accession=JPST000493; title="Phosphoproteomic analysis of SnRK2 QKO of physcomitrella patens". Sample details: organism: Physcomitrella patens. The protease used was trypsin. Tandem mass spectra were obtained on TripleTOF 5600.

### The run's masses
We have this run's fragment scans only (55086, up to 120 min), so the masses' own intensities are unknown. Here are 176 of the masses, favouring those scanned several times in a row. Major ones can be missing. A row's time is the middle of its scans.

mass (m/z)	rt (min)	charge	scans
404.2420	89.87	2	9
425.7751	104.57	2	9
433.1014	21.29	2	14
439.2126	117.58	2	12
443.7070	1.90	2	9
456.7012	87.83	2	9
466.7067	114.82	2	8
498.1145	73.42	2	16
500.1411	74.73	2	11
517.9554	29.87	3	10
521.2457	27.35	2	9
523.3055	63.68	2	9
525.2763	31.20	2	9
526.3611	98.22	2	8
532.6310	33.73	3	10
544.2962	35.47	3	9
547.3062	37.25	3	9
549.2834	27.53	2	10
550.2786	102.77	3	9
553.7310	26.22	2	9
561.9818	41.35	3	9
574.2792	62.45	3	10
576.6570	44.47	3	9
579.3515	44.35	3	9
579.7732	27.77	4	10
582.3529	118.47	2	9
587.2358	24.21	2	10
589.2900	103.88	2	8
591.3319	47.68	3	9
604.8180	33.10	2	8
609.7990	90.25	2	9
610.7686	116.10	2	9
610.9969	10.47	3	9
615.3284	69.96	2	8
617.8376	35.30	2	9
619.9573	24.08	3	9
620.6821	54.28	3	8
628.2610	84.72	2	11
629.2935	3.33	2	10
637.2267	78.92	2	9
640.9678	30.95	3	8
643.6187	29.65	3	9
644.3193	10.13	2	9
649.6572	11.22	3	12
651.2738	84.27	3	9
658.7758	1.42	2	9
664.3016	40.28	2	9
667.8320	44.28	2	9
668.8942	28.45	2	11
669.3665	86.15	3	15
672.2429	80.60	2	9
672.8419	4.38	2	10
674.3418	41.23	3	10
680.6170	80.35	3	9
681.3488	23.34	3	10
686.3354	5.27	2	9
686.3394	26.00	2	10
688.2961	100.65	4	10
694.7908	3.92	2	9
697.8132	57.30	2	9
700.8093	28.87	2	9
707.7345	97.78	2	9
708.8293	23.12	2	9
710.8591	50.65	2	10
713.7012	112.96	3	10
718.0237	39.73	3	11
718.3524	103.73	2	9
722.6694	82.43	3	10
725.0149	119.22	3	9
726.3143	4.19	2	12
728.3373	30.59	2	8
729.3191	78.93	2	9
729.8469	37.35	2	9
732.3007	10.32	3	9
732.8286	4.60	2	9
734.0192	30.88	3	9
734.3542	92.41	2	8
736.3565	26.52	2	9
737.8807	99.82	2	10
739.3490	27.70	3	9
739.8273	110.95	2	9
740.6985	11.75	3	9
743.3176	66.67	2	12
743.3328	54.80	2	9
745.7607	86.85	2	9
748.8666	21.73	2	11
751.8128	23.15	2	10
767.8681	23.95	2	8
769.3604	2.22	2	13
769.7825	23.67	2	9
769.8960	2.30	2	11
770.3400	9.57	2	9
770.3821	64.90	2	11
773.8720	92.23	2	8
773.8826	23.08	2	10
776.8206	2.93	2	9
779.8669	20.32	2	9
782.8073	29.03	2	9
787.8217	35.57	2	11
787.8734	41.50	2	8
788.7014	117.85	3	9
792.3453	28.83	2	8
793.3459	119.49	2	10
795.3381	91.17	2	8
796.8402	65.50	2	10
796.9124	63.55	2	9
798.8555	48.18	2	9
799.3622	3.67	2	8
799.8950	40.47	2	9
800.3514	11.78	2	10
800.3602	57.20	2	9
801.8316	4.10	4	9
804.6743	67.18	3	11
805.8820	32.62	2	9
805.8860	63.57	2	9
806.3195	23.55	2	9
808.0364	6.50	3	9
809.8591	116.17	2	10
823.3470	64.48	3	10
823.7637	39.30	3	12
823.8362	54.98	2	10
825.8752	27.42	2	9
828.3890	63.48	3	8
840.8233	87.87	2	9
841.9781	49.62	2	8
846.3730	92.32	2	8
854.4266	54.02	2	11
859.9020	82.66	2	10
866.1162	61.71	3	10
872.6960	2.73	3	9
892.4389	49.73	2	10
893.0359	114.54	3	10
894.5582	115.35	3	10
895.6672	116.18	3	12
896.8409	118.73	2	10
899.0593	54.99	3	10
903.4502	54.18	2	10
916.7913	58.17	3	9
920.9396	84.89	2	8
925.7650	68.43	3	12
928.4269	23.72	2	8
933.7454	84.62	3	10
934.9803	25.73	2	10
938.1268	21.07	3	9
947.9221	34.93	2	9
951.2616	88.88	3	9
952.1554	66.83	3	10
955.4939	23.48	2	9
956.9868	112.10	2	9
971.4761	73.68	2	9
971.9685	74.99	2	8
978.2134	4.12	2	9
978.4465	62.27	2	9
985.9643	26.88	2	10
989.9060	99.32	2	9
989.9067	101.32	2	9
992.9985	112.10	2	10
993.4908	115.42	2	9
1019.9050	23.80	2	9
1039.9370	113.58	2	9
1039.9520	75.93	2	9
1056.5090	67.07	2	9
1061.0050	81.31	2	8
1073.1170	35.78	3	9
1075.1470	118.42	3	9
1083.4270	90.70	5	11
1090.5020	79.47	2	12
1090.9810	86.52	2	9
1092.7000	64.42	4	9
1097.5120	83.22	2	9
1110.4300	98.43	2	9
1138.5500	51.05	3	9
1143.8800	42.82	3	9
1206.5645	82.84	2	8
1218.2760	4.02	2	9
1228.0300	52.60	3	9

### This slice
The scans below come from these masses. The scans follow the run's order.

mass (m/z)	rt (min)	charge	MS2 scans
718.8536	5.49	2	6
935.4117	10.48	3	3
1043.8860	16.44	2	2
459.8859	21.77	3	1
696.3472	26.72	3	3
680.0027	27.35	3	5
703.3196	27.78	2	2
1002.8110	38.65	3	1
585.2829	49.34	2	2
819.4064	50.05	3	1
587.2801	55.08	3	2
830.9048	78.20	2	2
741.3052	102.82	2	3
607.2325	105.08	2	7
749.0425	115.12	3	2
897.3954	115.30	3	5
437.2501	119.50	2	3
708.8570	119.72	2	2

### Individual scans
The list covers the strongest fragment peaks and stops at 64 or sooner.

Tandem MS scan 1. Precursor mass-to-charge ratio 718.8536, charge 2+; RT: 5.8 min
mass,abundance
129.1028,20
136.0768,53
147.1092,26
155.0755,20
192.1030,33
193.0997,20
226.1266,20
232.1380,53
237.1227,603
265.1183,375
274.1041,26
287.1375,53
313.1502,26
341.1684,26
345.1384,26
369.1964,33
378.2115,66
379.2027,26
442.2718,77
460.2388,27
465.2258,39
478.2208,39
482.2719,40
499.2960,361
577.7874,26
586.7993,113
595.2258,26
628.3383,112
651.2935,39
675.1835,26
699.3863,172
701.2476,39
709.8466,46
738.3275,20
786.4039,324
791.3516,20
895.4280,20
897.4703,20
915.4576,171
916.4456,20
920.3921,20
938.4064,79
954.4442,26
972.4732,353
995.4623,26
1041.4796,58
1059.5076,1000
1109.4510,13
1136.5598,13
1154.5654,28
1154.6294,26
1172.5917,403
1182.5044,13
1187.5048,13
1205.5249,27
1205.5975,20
Hits:
#1 TYLSGESAEGPIGR | confident
What each peak is: 136.0768 [imm(Y)], 232.1380 [y2], 237.1227 [a2], 265.1183 [b2], 274.1041 [internal-SGE], 345.1384 [internal-GESA], 442.2718 [y4], 465.2258 [b4], 478.2208 [y10-NH3²⁺], 482.2719 [y5-NH3], 499.2960 [y5], 577.7874 [y12-H2O²⁺], 586.7993 [y12²⁺], 628.3383 [y6], 651.2935 [b6], 699.3863 [y7], 709.8466 [parent-H2O²⁺], 738.3275 [b7], 786.4039 [y8], 791.3516 [b8-H2O], 915.4576 [y9], 920.3921 [b9-H2O], 938.4064 [b9], 972.4732 [y10], 1041.4796 [y11-H2O], 1059.5076 [y11], 1154.5654 [y12-H2O], 1172.5917 [y12]

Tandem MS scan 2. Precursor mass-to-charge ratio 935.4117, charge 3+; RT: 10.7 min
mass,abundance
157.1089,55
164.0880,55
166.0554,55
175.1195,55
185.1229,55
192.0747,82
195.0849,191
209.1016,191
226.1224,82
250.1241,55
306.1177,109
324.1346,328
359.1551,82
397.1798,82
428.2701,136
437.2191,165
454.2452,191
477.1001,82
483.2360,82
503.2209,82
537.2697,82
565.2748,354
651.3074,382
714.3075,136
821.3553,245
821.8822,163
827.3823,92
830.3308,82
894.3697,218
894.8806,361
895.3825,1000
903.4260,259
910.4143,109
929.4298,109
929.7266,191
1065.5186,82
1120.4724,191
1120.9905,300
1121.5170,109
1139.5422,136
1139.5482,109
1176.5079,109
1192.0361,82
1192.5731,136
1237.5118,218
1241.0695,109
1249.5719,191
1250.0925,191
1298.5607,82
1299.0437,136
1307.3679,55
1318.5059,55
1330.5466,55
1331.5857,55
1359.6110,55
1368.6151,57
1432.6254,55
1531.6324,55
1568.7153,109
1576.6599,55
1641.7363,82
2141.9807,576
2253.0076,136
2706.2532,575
Hits:
#1 AHDLQPSTSQPEFEPDDSEVS[+79.9663]PRR | likely
#2 AHDLQPSTSQPEFEPDDS[+79.9663]EVSPRR | unlikely
The peaks do not settle the modification site.
What each peak is, assuming the first: 157.1089 [y1-H2O], 175.1195 [y1], 209.1016 [b2], 306.1177 [b3-H2O], 324.1346 [b3], 428.2701 [y3], 437.2191 [b4], 565.2748 [b5], 910.4143 [y7], 929.7266 [parent-NH3³⁺], 1120.4724 [y19²⁺], 1139.5422 [y10-H3PO4], 1237.5118 [y10], 1241.0695 [y21²⁺], 1249.5719 [y22-H3PO4²⁺], 1298.5607 [y22²⁺], 1641.7363 [y14-H3PO4], 2141.9807 [y19-H3PO4]

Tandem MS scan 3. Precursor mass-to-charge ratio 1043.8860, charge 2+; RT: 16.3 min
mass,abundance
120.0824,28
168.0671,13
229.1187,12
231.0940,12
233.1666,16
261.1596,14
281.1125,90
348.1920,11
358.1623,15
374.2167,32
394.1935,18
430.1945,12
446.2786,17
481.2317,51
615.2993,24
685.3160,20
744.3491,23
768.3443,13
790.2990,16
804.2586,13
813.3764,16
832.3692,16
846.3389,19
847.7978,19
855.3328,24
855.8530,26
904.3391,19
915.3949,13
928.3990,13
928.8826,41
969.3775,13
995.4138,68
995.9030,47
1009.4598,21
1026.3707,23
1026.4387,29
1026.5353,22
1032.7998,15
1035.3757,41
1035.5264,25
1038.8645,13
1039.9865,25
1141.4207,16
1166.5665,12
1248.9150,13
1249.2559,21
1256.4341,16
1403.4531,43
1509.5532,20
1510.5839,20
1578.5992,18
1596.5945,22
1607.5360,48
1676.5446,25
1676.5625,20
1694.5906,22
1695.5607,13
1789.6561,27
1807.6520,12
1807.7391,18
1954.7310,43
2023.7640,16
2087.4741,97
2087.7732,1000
Hits:
#1 EEPKEES[+79.9663]DDDM[+15.9949]GFSLFD with an M+1 precursor | possible
What each peak is: 120.0824 [imm(F)], 231.0940 [a2], 281.1125 [y2], 394.1935 [y3], 481.2317 [y4], 685.3160 [y6], 832.3692 [y7]

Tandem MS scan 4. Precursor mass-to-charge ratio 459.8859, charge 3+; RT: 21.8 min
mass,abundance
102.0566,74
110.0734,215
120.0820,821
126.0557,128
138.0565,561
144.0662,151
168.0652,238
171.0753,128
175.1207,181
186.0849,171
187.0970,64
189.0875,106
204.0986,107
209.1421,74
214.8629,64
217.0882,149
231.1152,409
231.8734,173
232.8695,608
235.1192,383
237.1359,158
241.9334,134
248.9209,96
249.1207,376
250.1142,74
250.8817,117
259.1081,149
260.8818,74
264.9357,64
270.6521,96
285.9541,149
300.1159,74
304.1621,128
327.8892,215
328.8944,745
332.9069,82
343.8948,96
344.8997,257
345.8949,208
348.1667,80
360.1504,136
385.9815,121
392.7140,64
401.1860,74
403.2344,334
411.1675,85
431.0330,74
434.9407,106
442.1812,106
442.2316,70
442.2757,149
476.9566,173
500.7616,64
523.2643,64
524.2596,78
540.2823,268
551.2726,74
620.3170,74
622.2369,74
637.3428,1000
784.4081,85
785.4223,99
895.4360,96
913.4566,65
Hits:
#1 EFTSEFPHVER | confident
What each peak is: 102.0566 [a1], 110.0734 [imm(H)], 120.0820 [imm(F)], 175.1207 [y1], 249.1207 [a2], 259.1081 [b2-H2O], 270.6521 [y4²⁺], 304.1621 [y2], 360.1504 [b3-H2O], 392.7140 [y6²⁺], 403.2344 [y3], 523.2643 [y4-NH3], 540.2823 [y4], 551.2726 [y9²⁺], 620.3170 [y5-NH3], 637.3428 [y5], 784.4081 [y6], 895.4360 [y7-H2O], 913.4566 [y7]

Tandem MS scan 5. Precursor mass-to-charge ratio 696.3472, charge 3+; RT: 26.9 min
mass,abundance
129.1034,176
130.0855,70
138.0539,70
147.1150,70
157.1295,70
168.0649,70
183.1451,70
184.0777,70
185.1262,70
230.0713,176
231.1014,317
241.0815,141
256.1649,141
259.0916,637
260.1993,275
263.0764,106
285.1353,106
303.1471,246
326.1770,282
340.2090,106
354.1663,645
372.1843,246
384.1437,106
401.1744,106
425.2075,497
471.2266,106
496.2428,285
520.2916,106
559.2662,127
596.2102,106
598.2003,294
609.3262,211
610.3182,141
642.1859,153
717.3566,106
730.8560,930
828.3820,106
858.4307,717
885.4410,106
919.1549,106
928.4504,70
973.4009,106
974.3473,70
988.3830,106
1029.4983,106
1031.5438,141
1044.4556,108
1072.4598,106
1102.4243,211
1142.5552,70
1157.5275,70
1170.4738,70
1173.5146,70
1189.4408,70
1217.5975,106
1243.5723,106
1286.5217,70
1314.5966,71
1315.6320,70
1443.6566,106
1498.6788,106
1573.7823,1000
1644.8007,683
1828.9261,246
Hits:
#1 EEIAAIENGEASREDNVLK | confident
What each peak is: 129.1034 [y1-H2O], 130.0855 [y1-NH3], 147.1150 [y1], 185.1262 [internal-IA], 231.1014 [a2], 241.0815 [b2-H2O], 256.1649 [internal-IAA], 259.0916 [b2], 260.1993 [y2], 354.1663 [b3-H2O], 401.1744 [internal-RED], 425.2075 [b4-H2O], 496.2428 [b5-H2O], 609.3262 [b6-H2O], 610.3182 [y17³⁺], 730.8560 [y13²⁺], 858.4307 [y16²⁺], 1031.5438 [y9], 1217.5975 [y11], 1443.6566 [y13-NH3], 1573.7823 [y14], 1644.8007 [y15], 1828.9261 [y17]

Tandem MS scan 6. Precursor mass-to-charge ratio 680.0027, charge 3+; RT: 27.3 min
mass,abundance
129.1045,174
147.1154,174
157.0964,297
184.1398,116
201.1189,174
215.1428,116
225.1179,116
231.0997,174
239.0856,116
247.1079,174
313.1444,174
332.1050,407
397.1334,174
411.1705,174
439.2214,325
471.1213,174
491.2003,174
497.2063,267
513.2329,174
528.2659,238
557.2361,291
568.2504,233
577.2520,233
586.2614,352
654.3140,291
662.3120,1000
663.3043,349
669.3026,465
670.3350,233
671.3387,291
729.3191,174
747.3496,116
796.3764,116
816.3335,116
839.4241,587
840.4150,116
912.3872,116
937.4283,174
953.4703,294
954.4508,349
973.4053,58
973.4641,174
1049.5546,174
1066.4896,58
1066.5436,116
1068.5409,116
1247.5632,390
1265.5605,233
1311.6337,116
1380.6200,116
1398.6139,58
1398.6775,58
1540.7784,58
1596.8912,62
Hits:
#1 GVEEIISEDLNGLTEYEK | confident
What each peak is: 129.1045 [a2], 147.1154 [y1], 157.0964 [b2], 439.2214 [y3], 528.2659 [b5], 568.2504 [y4], 669.3026 [y5], 747.3496 [y13-NH3²⁺], 839.4241 [y7], 953.4703 [y8], 954.4508 [b9-H2O], 1066.5436 [y9], 1380.6200 [y12-NH3]

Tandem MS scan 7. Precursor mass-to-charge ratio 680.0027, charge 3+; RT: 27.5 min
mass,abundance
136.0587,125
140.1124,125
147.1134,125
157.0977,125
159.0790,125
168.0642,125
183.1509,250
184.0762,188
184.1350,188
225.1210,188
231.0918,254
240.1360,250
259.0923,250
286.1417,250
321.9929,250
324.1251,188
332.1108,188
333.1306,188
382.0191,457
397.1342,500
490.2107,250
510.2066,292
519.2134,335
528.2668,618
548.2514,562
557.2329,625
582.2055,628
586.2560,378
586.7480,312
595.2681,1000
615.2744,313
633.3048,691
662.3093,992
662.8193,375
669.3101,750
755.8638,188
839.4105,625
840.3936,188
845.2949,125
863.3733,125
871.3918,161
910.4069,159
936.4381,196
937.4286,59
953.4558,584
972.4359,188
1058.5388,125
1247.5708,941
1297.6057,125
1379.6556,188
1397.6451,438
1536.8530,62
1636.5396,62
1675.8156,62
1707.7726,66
Same precursor as scan 6 and at about the same time. Recurring here: that scan's b2, b5, y1, y5, y7 and y8.
Hits:
#1 GVEEIISEDLNGLTEYEK | confident
What each peak is: 147.1134 [y1], 157.0977 [b2], 286.1417 [b3], 332.1108 [internal-SED], 528.2668 [b5], 669.3101 [y5], 755.8638 [y13²⁺], 839.4105 [y7], 936.4381 [y8-NH3], 953.4558 [y8], 972.4359 [b9], 1379.6556 [y12-H2O], 1397.6451 [y12]

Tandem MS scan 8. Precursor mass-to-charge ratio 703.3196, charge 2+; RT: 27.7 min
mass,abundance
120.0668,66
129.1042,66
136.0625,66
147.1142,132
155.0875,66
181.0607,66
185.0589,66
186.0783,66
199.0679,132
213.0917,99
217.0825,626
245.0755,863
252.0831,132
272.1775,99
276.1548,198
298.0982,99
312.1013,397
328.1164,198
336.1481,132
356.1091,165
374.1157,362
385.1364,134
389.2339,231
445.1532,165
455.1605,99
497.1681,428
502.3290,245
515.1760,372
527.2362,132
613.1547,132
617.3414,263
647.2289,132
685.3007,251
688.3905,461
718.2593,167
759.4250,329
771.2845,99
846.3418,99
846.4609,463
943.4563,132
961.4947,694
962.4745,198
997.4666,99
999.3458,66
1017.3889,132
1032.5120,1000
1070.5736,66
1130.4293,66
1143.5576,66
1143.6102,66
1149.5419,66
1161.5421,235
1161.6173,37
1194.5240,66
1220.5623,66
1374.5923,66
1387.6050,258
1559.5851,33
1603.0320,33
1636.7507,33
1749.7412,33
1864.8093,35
Hits:
#1 DEEADSAADLLEK | confident
What each peak is: 147.1142 [y1], 217.0825 [a2], 245.0755 [b2], 276.1548 [y2], 356.1091 [b3-H2O], 374.1157 [b3], 389.2339 [y3], 445.1532 [b4], 502.3290 [y4], 617.3414 [y5], 688.3905 [y6], 718.2593 [b7], 759.4250 [y7], 771.2845 [b8-H2O], 846.4609 [y8], 943.4563 [y9-H2O], 961.4947 [y9], 1017.3889 [b10], 1032.5120 [y10], 1143.5576 [y11-H2O], 1161.5421 [y11]

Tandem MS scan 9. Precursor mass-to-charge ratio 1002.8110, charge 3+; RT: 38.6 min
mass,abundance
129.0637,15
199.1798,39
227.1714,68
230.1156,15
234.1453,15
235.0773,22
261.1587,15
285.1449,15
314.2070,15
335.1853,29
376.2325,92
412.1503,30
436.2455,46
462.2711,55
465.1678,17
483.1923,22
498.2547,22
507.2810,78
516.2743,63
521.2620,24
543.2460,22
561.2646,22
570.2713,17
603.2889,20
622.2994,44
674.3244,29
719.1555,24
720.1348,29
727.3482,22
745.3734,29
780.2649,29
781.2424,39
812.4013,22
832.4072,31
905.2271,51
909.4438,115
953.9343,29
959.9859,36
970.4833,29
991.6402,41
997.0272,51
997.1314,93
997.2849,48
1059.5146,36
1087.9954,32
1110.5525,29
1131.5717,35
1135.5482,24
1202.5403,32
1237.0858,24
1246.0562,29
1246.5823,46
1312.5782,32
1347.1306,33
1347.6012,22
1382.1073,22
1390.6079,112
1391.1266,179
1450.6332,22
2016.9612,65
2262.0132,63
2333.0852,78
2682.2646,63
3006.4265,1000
Hits:
#1 IISSDSAASGTPVRVDSSSS[+79.9663]ISSLDATTSK | unlikely
#2 IISSDSAASGTPVRVDSSS[+79.9663]SISSLDATTSK | unlikely
#3 IISSDSAASGTPVRVDSS[+79.9663]SSISSLDATTSK | unlikely
#4 IISSDSAASGTPVRVDS[+79.9663]SSSISSLDATTSK | unlikely
The peaks do not settle the modification site.
What each peak is, assuming the first: 199.1798 [a2], 227.1714 [b2], 230.1156 [internal-SAA], 234.1453 [y2], 314.2070 [b3], 436.2455 [y4], 498.2547 [b5-H2O], 507.2810 [y5], 516.2743 [b5], 603.2889 [b6], 622.2994 [y6], 674.3244 [b7], 727.3482 [b8-H2O], 745.3734 [b8], 832.4072 [b9], 909.4438 [y9], 959.9859 [y19-H3PO4²⁺], 997.1314 [parent-NH3³⁺], 1059.5146 [y20²⁺], 1087.9954 [y21²⁺], 1237.0858 [b26-H3PO4²⁺], 1347.1306 [y27²⁺], 1382.1073 [y28-NH3²⁺], 1390.6079 [y28²⁺], 1450.6332 [y14], 2016.9612 [y19], 2262.0132 [y22], 2333.0852 [y23], 2682.2646 [y28-H3PO4], 3006.4265 [parent]

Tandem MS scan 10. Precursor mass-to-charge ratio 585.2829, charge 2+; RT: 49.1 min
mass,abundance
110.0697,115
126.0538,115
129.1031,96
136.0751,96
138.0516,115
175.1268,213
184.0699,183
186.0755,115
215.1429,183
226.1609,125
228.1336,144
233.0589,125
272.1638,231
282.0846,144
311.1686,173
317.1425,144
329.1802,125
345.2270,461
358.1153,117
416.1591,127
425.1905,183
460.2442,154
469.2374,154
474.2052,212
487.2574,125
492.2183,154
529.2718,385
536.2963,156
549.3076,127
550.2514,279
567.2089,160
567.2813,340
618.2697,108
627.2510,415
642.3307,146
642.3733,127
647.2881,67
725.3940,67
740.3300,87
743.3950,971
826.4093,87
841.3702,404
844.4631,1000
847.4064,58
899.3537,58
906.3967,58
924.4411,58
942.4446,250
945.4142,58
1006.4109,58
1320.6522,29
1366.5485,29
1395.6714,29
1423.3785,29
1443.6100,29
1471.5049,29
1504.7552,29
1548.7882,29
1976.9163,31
Hits:
#1 GGITTLS[+79.9663]DLGR | confident
What each peak is: 228.1336 [b3], 311.1686 [b4-H2O], 329.1802 [b4], 345.2270 [y3], 460.2442 [y4], 529.2718 [y5-H3PO4], 536.2963 [parent-H3PO4²⁺], 627.2510 [y5], 740.3300 [y6], 743.3950 [y7-H3PO4], 841.3702 [y7], 844.4631 [y8-H3PO4], 942.4446 [y8]

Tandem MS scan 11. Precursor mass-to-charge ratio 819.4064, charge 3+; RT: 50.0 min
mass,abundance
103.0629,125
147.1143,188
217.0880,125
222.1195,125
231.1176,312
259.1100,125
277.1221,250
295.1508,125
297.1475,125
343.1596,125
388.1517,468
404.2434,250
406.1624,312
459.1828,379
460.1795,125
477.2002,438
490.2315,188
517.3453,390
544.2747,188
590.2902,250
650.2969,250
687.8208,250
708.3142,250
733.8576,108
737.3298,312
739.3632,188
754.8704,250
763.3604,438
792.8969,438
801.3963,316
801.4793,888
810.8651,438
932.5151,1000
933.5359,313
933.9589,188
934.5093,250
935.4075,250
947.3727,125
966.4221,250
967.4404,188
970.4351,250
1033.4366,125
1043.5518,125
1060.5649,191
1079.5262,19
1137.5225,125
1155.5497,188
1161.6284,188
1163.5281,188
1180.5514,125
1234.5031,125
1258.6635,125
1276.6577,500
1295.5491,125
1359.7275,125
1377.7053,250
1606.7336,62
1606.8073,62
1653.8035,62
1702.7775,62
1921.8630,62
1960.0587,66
Hits:
#1 EFEAIFNDLTDTQMANVISAVK | confident
What each peak is: 147.1143 [y1], 259.1100 [b2-H2O], 277.1221 [b2], 343.1596 [internal-NDL], 388.1517 [b3-H2O], 404.2434 [y4], 406.1624 [b3], 459.1828 [b4-H2O], 477.2002 [b4], 490.2315 [internal-IFND], 590.2902 [b5], 801.4793 [y8], 932.5151 [y9], 933.9589 [y17²⁺], 966.4221 [b8], 1043.5518 [y10-NH3], 1060.5649 [y10], 1155.5497 [y21-NH3²⁺], 1161.6284 [y11], 1163.5281 [b10-NH3], 1180.5514 [b10], 1258.6635 [y12-H2O], 1276.6577 [y12], 1377.7053 [y13], 1921.8630 [b17-H2O]

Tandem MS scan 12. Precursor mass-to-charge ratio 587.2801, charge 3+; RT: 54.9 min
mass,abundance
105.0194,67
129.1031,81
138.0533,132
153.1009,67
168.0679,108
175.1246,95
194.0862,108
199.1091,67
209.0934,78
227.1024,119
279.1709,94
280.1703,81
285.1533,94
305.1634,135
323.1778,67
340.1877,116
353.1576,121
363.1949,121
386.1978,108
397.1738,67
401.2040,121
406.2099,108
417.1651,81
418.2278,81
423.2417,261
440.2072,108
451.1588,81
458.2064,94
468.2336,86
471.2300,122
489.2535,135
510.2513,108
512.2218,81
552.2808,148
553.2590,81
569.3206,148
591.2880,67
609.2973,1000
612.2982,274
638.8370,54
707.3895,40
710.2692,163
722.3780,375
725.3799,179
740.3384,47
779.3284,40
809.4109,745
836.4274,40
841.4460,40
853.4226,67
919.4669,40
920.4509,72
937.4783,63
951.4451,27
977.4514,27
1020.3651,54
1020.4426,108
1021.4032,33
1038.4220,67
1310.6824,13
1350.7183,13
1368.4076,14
Hits:
#1 SKS[+79.9663]TPELQSLGETFR | possible
#2 SKST[+79.9663]PELQSLGETFR | unlikely
#3 S[+79.9663]KSTPELQSLGETFR | unlikely
The peaks do not settle the modification site.
What each peak is, assuming the first: 199.1091 [b2-NH3], 209.0934 [internal-PE-H2O], 227.1024 [internal-PE], 285.1533 [b3-H3PO4], 305.1634 [y2-NH3], 340.1877 [internal-PEL], 363.1949 [b7-H3PO4²⁺], 386.1978 [b4-H3PO4], 401.2040 [internal-LGET], 406.2099 [y3-NH3], 423.2417 [y3], 552.2808 [y4], 591.2880 [y5-H2O], 609.2973 [y5], 612.2982 [b6-H3PO4], 638.8370 [y11²⁺], 710.2692 [b6], 722.3780 [y6], 725.3799 [b7-H3PO4], 809.4109 [y7], 919.4669 [y8-H2O], 920.4509 [y8-NH3], 937.4783 [y8], 1020.4426 [b9-H2O]

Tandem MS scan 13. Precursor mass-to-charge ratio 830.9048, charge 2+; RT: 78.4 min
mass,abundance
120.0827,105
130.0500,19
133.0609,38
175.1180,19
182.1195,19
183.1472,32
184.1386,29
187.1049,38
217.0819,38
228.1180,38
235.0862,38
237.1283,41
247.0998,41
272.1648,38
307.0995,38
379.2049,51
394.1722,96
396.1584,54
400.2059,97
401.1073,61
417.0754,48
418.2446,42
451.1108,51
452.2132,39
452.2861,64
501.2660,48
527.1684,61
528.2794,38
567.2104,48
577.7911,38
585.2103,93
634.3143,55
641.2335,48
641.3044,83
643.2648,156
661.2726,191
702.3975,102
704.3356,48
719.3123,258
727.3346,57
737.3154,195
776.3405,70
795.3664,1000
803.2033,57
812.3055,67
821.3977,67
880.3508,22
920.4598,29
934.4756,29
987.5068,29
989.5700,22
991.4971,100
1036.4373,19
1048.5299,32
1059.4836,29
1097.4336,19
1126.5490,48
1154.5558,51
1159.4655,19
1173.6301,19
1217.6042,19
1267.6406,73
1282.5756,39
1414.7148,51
Hits:
#1 VHAAPGGGSSLGYLFGGN | probable
What each peak is: 120.0827 [imm(F)], 133.0609 [y1], 247.0998 [y3], 379.2049 [b4], 394.1722 [y4], 577.7911 [b13²⁺], 634.3143 [b14²⁺], 727.3346 [y7], 821.3977 [b10], 934.4756 [b11], 991.4971 [b12], 1154.5558 [b13], 1267.6406 [b14], 1414.7148 [b15]

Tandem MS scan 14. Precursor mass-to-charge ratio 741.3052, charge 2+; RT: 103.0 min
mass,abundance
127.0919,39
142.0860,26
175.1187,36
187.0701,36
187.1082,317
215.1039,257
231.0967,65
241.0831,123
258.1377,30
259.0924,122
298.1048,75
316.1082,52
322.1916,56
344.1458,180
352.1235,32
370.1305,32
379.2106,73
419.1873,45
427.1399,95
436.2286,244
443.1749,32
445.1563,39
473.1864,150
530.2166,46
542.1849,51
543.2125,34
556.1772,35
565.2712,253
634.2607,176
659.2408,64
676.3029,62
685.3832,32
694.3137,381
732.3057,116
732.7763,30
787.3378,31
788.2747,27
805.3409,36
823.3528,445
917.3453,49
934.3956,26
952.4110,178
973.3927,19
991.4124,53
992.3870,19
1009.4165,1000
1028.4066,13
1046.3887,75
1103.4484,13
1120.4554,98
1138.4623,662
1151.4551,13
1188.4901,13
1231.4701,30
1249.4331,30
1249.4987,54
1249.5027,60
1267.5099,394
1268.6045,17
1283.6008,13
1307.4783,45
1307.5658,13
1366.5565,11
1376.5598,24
Hits:
#1 DVEEGEEEEGGFR | confident
What each peak is: 175.1187 [y1], 187.0701 [internal-EG], 187.1082 [a2], 215.1039 [b2], 231.0967 [internal-EE-CO], 241.0831 [internal-EE-H2O], 259.0924 [internal-EE], 322.1916 [y2], 344.1458 [b3], 379.2106 [y3], 436.2286 [y4], 445.1563 [internal-EEGE], 473.1864 [b4], 530.2166 [b5], 565.2712 [y5], 634.2607 [y11²⁺], 659.2408 [b6], 676.3029 [y6-H2O], 694.3137 [y6], 732.3057 [parent-H2O²⁺], 805.3409 [y7-H2O], 823.3528 [y7], 917.3453 [b8], 934.3956 [y8-H2O], 952.4110 [y8], 991.4124 [y9-H2O], 992.3870 [y9-NH3], 1009.4165 [y9], 1046.3887 [b9], 1120.4554 [y10-H2O], 1138.4623 [y10], 1249.4987 [y11-H2O], 1267.5099 [y11], 1307.4783 [b12], 1366.5565 [y12]

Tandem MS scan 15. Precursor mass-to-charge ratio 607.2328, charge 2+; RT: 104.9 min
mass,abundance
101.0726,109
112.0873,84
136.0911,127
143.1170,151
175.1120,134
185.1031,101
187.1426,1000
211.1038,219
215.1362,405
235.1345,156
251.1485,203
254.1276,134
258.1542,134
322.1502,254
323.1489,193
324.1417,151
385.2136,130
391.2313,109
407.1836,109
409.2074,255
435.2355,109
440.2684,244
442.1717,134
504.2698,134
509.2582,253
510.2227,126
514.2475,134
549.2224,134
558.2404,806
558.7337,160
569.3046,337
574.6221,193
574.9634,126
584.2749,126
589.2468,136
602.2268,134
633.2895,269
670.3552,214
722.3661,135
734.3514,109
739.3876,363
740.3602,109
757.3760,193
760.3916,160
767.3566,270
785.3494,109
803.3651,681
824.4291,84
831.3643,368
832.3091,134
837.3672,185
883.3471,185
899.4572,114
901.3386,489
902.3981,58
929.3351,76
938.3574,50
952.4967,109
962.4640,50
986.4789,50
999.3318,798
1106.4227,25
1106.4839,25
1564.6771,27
Hits:
#1 TLS[+79.9663]TES[+79.9663]LM[+15.9949]R | probable
What each peak is: 187.1426 [a2], 215.1362 [b2], 258.1542 [y2-CH4SO], 322.1502 [y2], 435.2355 [y3], 514.2475 [b5-H3PO4], 558.2404 [parent-H3PO4²⁺], 602.2268 [y4], 633.2895 [y5-H3PO4], 734.3514 [y6-H3PO4], 832.3091 [y6], 901.3386 [y7-H3PO4], 999.3318 [y7]

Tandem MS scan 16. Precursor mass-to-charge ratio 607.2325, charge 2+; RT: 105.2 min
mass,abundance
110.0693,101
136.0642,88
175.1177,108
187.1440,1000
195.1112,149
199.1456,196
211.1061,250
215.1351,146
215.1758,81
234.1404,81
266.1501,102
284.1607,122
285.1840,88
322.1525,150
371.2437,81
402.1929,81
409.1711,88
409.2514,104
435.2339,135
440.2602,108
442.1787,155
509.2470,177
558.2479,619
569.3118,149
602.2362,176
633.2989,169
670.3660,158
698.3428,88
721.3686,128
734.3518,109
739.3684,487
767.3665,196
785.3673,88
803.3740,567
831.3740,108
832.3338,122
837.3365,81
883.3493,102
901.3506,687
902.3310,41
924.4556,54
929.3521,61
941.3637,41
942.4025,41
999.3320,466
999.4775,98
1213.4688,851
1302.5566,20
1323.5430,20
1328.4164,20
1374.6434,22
Same precursor as scan 15 and at about the same time. Shared peaks include that scan's b2, y2, y3, y4 and y7.
Hits:
#1 TLS[+79.9663]TES[+79.9663]LM[+15.9949]R | confident
What each peak is: 175.1177 [y1], 187.1440 [a2], 215.1351 [b2], 284.1607 [b3-H3PO4], 322.1525 [y2], 435.2339 [y3], 558.2479 [parent-H3PO4²⁺], 602.2362 [y4], 633.2989 [y5-H3PO4], 734.3518 [y6-H3PO4], 832.3338 [y6], 901.3506 [y7-H3PO4], 941.3637 [b8-H3PO4], 999.3320 [y7]

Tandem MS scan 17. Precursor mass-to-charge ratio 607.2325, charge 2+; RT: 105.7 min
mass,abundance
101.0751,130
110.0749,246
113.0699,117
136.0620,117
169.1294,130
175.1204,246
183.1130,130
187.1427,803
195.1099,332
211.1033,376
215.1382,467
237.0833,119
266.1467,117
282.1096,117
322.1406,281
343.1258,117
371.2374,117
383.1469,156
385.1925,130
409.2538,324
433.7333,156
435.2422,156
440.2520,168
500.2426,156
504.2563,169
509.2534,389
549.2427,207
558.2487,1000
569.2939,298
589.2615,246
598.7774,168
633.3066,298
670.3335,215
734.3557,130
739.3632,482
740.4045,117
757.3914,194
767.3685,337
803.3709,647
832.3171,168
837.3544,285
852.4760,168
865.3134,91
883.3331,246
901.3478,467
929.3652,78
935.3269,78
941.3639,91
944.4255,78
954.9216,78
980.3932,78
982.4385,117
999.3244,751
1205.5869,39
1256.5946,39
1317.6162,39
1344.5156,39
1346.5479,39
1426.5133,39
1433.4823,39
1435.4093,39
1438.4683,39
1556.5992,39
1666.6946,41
Same precursor as scan 16 and at about the same time. Shared peaks include scan 16's b2, y1, y3, y6 and y7.
Hits:
#1 TLS[+79.9663]TES[+79.9663]LM[+15.9949]R | probable
What each peak is: 175.1204 [y1], 187.1427 [a2], 215.1382 [b2], 371.2374 [y3-CH4SO], 435.2422 [y3], 504.2563 [y4-H3PO4], 558.2487 [parent-H3PO4²⁺], 633.3066 [y5-H3PO4], 734.3557 [y6-H3PO4], 832.3171 [y6], 901.3478 [y7-H3PO4], 935.3269 [y7-CH4SO], 941.3639 [b8-H3PO4], 999.3244 [y7]

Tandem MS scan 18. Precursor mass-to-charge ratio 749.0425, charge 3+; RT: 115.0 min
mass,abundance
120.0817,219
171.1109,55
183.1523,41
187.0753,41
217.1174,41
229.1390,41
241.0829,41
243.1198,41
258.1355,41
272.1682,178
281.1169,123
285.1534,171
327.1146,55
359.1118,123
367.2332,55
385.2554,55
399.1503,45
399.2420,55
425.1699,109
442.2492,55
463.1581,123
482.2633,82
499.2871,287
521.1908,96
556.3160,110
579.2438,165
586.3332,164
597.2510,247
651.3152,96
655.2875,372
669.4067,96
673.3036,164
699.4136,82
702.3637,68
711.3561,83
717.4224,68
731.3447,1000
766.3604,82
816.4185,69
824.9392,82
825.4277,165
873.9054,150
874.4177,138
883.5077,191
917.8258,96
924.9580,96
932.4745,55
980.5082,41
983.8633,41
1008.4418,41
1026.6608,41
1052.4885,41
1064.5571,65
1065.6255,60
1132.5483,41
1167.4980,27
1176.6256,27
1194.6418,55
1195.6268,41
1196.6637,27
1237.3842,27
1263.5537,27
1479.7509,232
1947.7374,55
Hits:
#1 AVNITPLEDELS[+79.9663]PSINSIPR | confident
What each peak is: 171.1109 [b2], 272.1682 [y2], 285.1534 [b3], 385.2554 [y3], 442.2492 [y8²⁺], 482.2633 [b5-NH3], 499.2871 [b5], 586.3332 [y5], 699.4136 [y6], 824.9392 [y15-H3PO4²⁺], 873.9054 [y15²⁺], 883.5077 [y8], 1065.6255 [y10-H3PO4], 1194.6418 [y11-H3PO4], 1195.6268 [b11]

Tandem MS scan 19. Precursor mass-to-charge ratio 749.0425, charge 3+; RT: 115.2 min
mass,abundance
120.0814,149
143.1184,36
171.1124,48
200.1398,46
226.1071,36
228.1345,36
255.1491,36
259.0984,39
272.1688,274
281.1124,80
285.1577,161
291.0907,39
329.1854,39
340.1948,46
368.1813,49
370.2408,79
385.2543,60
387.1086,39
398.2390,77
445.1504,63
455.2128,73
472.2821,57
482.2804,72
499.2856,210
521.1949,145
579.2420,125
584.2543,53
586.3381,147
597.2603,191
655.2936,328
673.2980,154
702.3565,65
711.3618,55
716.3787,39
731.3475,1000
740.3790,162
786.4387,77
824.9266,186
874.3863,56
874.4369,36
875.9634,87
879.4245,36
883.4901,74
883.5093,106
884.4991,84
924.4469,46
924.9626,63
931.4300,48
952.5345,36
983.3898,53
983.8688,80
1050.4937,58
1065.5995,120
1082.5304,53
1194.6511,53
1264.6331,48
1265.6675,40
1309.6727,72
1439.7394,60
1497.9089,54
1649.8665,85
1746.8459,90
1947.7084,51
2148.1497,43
Same precursor as scan 18 and at about the same time. The peaks in common include scan 18's b2, b3, b5, y2, y3, y5 and y8.
Hits:
#1 AVNITPLEDELS[+79.9663]PSINSIPR | confident
What each peak is: 143.1184 [a2], 171.1124 [b2], 228.1345 [y4-NH3²⁺], 255.1491 [y2-NH3], 272.1688 [y2], 285.1577 [b3], 370.2408 [a4], 385.2543 [y3], 398.2390 [b4], 455.2128 [internal-PLED], 472.2821 [y4], 499.2856 [b5], 584.2543 [internal-PLEDE], 586.3381 [y5], 716.3787 [parent-H3PO4³⁺], 786.4387 [y7], 824.9266 [y15-H3PO4²⁺], 883.4901 [y8], 924.4469 [y16²⁺], 952.5345 [y9-H3PO4], 1050.4937 [y9], 1065.5995 [y10-H3PO4], 1082.5304 [b10], 1194.6511 [y11-H3PO4], 1264.6331 [b12-H3PO4], 1309.6727 [y12-H3PO4], 1746.8459 [y15]

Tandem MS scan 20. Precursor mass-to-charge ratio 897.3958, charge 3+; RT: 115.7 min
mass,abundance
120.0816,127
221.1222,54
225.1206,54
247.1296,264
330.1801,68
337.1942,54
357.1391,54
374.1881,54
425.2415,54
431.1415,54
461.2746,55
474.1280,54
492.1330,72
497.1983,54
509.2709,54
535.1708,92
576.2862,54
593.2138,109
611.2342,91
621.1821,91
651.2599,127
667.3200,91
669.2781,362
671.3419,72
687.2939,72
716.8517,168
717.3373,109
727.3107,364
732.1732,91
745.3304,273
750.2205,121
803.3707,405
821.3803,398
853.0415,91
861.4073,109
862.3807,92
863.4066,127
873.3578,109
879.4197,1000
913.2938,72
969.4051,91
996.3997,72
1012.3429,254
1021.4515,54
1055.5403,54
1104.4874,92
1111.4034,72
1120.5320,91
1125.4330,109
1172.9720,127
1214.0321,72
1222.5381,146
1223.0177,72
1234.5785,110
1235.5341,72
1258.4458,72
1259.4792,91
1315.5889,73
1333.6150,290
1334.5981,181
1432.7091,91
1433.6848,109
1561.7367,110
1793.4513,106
Hits:
#1 VTFLDGETGAENVVEC[+57.0215]SDEEYVLD | probable
What each peak is: 120.0816 [imm(F)], 247.1296 [y2], 330.1801 [b3-H2O], 461.2746 [b4], 863.4066 [b8], 969.4051 [y8], 1111.4034 [y9-H2O], 1120.5320 [b11], 1234.5785 [b12], 1333.6150 [b13], 1432.7091 [b14], 1561.7367 [b15]

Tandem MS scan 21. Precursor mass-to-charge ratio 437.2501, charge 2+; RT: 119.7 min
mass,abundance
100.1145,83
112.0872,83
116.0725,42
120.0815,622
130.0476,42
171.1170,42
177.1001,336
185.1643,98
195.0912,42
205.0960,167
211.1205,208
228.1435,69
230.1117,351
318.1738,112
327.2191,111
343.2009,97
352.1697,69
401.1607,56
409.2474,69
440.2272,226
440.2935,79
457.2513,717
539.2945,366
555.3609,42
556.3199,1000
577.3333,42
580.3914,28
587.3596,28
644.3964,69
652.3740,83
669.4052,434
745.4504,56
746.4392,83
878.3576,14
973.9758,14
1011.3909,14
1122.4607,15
Hits:
#1 GFLVARPN | confident
What each peak is: 112.0872 [imm(R-NH3)], 120.0815 [imm(F)], 177.1001 [a2], 205.0960 [b2], 228.1435 [internal-AR], 230.1117 [y2], 440.2272 [y4-NH3], 457.2513 [y4], 539.2945 [y5-NH3], 556.3199 [y5], 644.3964 [b6], 652.3740 [y6-NH3], 669.4052 [y6]

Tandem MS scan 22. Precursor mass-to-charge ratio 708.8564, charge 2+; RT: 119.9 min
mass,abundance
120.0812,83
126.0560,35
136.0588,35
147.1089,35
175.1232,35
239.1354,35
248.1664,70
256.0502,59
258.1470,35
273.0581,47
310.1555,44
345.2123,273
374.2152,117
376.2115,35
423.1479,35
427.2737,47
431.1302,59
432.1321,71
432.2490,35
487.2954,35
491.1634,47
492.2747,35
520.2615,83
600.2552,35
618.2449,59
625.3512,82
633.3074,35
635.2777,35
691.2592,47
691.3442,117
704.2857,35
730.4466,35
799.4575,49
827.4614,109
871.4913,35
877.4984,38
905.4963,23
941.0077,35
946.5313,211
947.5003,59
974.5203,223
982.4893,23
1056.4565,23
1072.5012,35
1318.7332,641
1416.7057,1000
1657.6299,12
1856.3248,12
Hits:
#1 S[+79.9663]FRFPPLFPTK | confident
What each peak is: 120.0812 [imm(F)], 147.1089 [y1], 345.2123 [y3], 492.2747 [y4], 520.2615 [b4-H3PO4], 618.2449 [b4], 625.3512 [y10²⁺], 799.4575 [y7], 827.4614 [b7-H3PO4], 946.5313 [y8], 974.5203 [b8-H3PO4], 1072.5012 [b8]

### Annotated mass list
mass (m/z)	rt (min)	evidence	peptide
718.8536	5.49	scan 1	TYLSGESAEGPIGR
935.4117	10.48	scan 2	AHDLQPSTSQPEFEPDDSEVS[+79.9663]PRR (site uncertain)
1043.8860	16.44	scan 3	EEPKEES[+79.9663]DDDM[+15.9949]GFSLFD with an M+1 precursor (uncertain)
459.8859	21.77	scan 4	EFTSEFPHVER
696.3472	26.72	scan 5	EEIAAIENGEASREDNVLK
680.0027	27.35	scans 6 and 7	GVEEIISEDLNGLTEYEK
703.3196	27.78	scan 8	DEEADSAADLLEK
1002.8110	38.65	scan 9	IISSDSAASGTPVRVDSSSS[+79.9663]ISSLDATTSK (site uncertain)
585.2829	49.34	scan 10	GGITTLS[+79.9663]DLGR
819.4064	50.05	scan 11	EFEAIFNDLTDTQMANVISAVK
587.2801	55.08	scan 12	SKS[+79.9663]TPELQSLGETFR (site uncertain)
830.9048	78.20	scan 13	VHAAPGGGSSLGYLFGGN
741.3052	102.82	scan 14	DVEEGEEEEGGFR
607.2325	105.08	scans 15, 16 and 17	TLS[+79.9663]TES[+79.9663]LM[+15.9949]R
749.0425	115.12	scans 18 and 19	AVNITPLEDELS[+79.9663]PSINSIPR
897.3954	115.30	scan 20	VTFLDGETGAENVVEC[+57.0215]SDEEYVLD
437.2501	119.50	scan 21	GFLVARPN
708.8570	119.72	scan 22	S[+79.9663]FRFPPLFPTK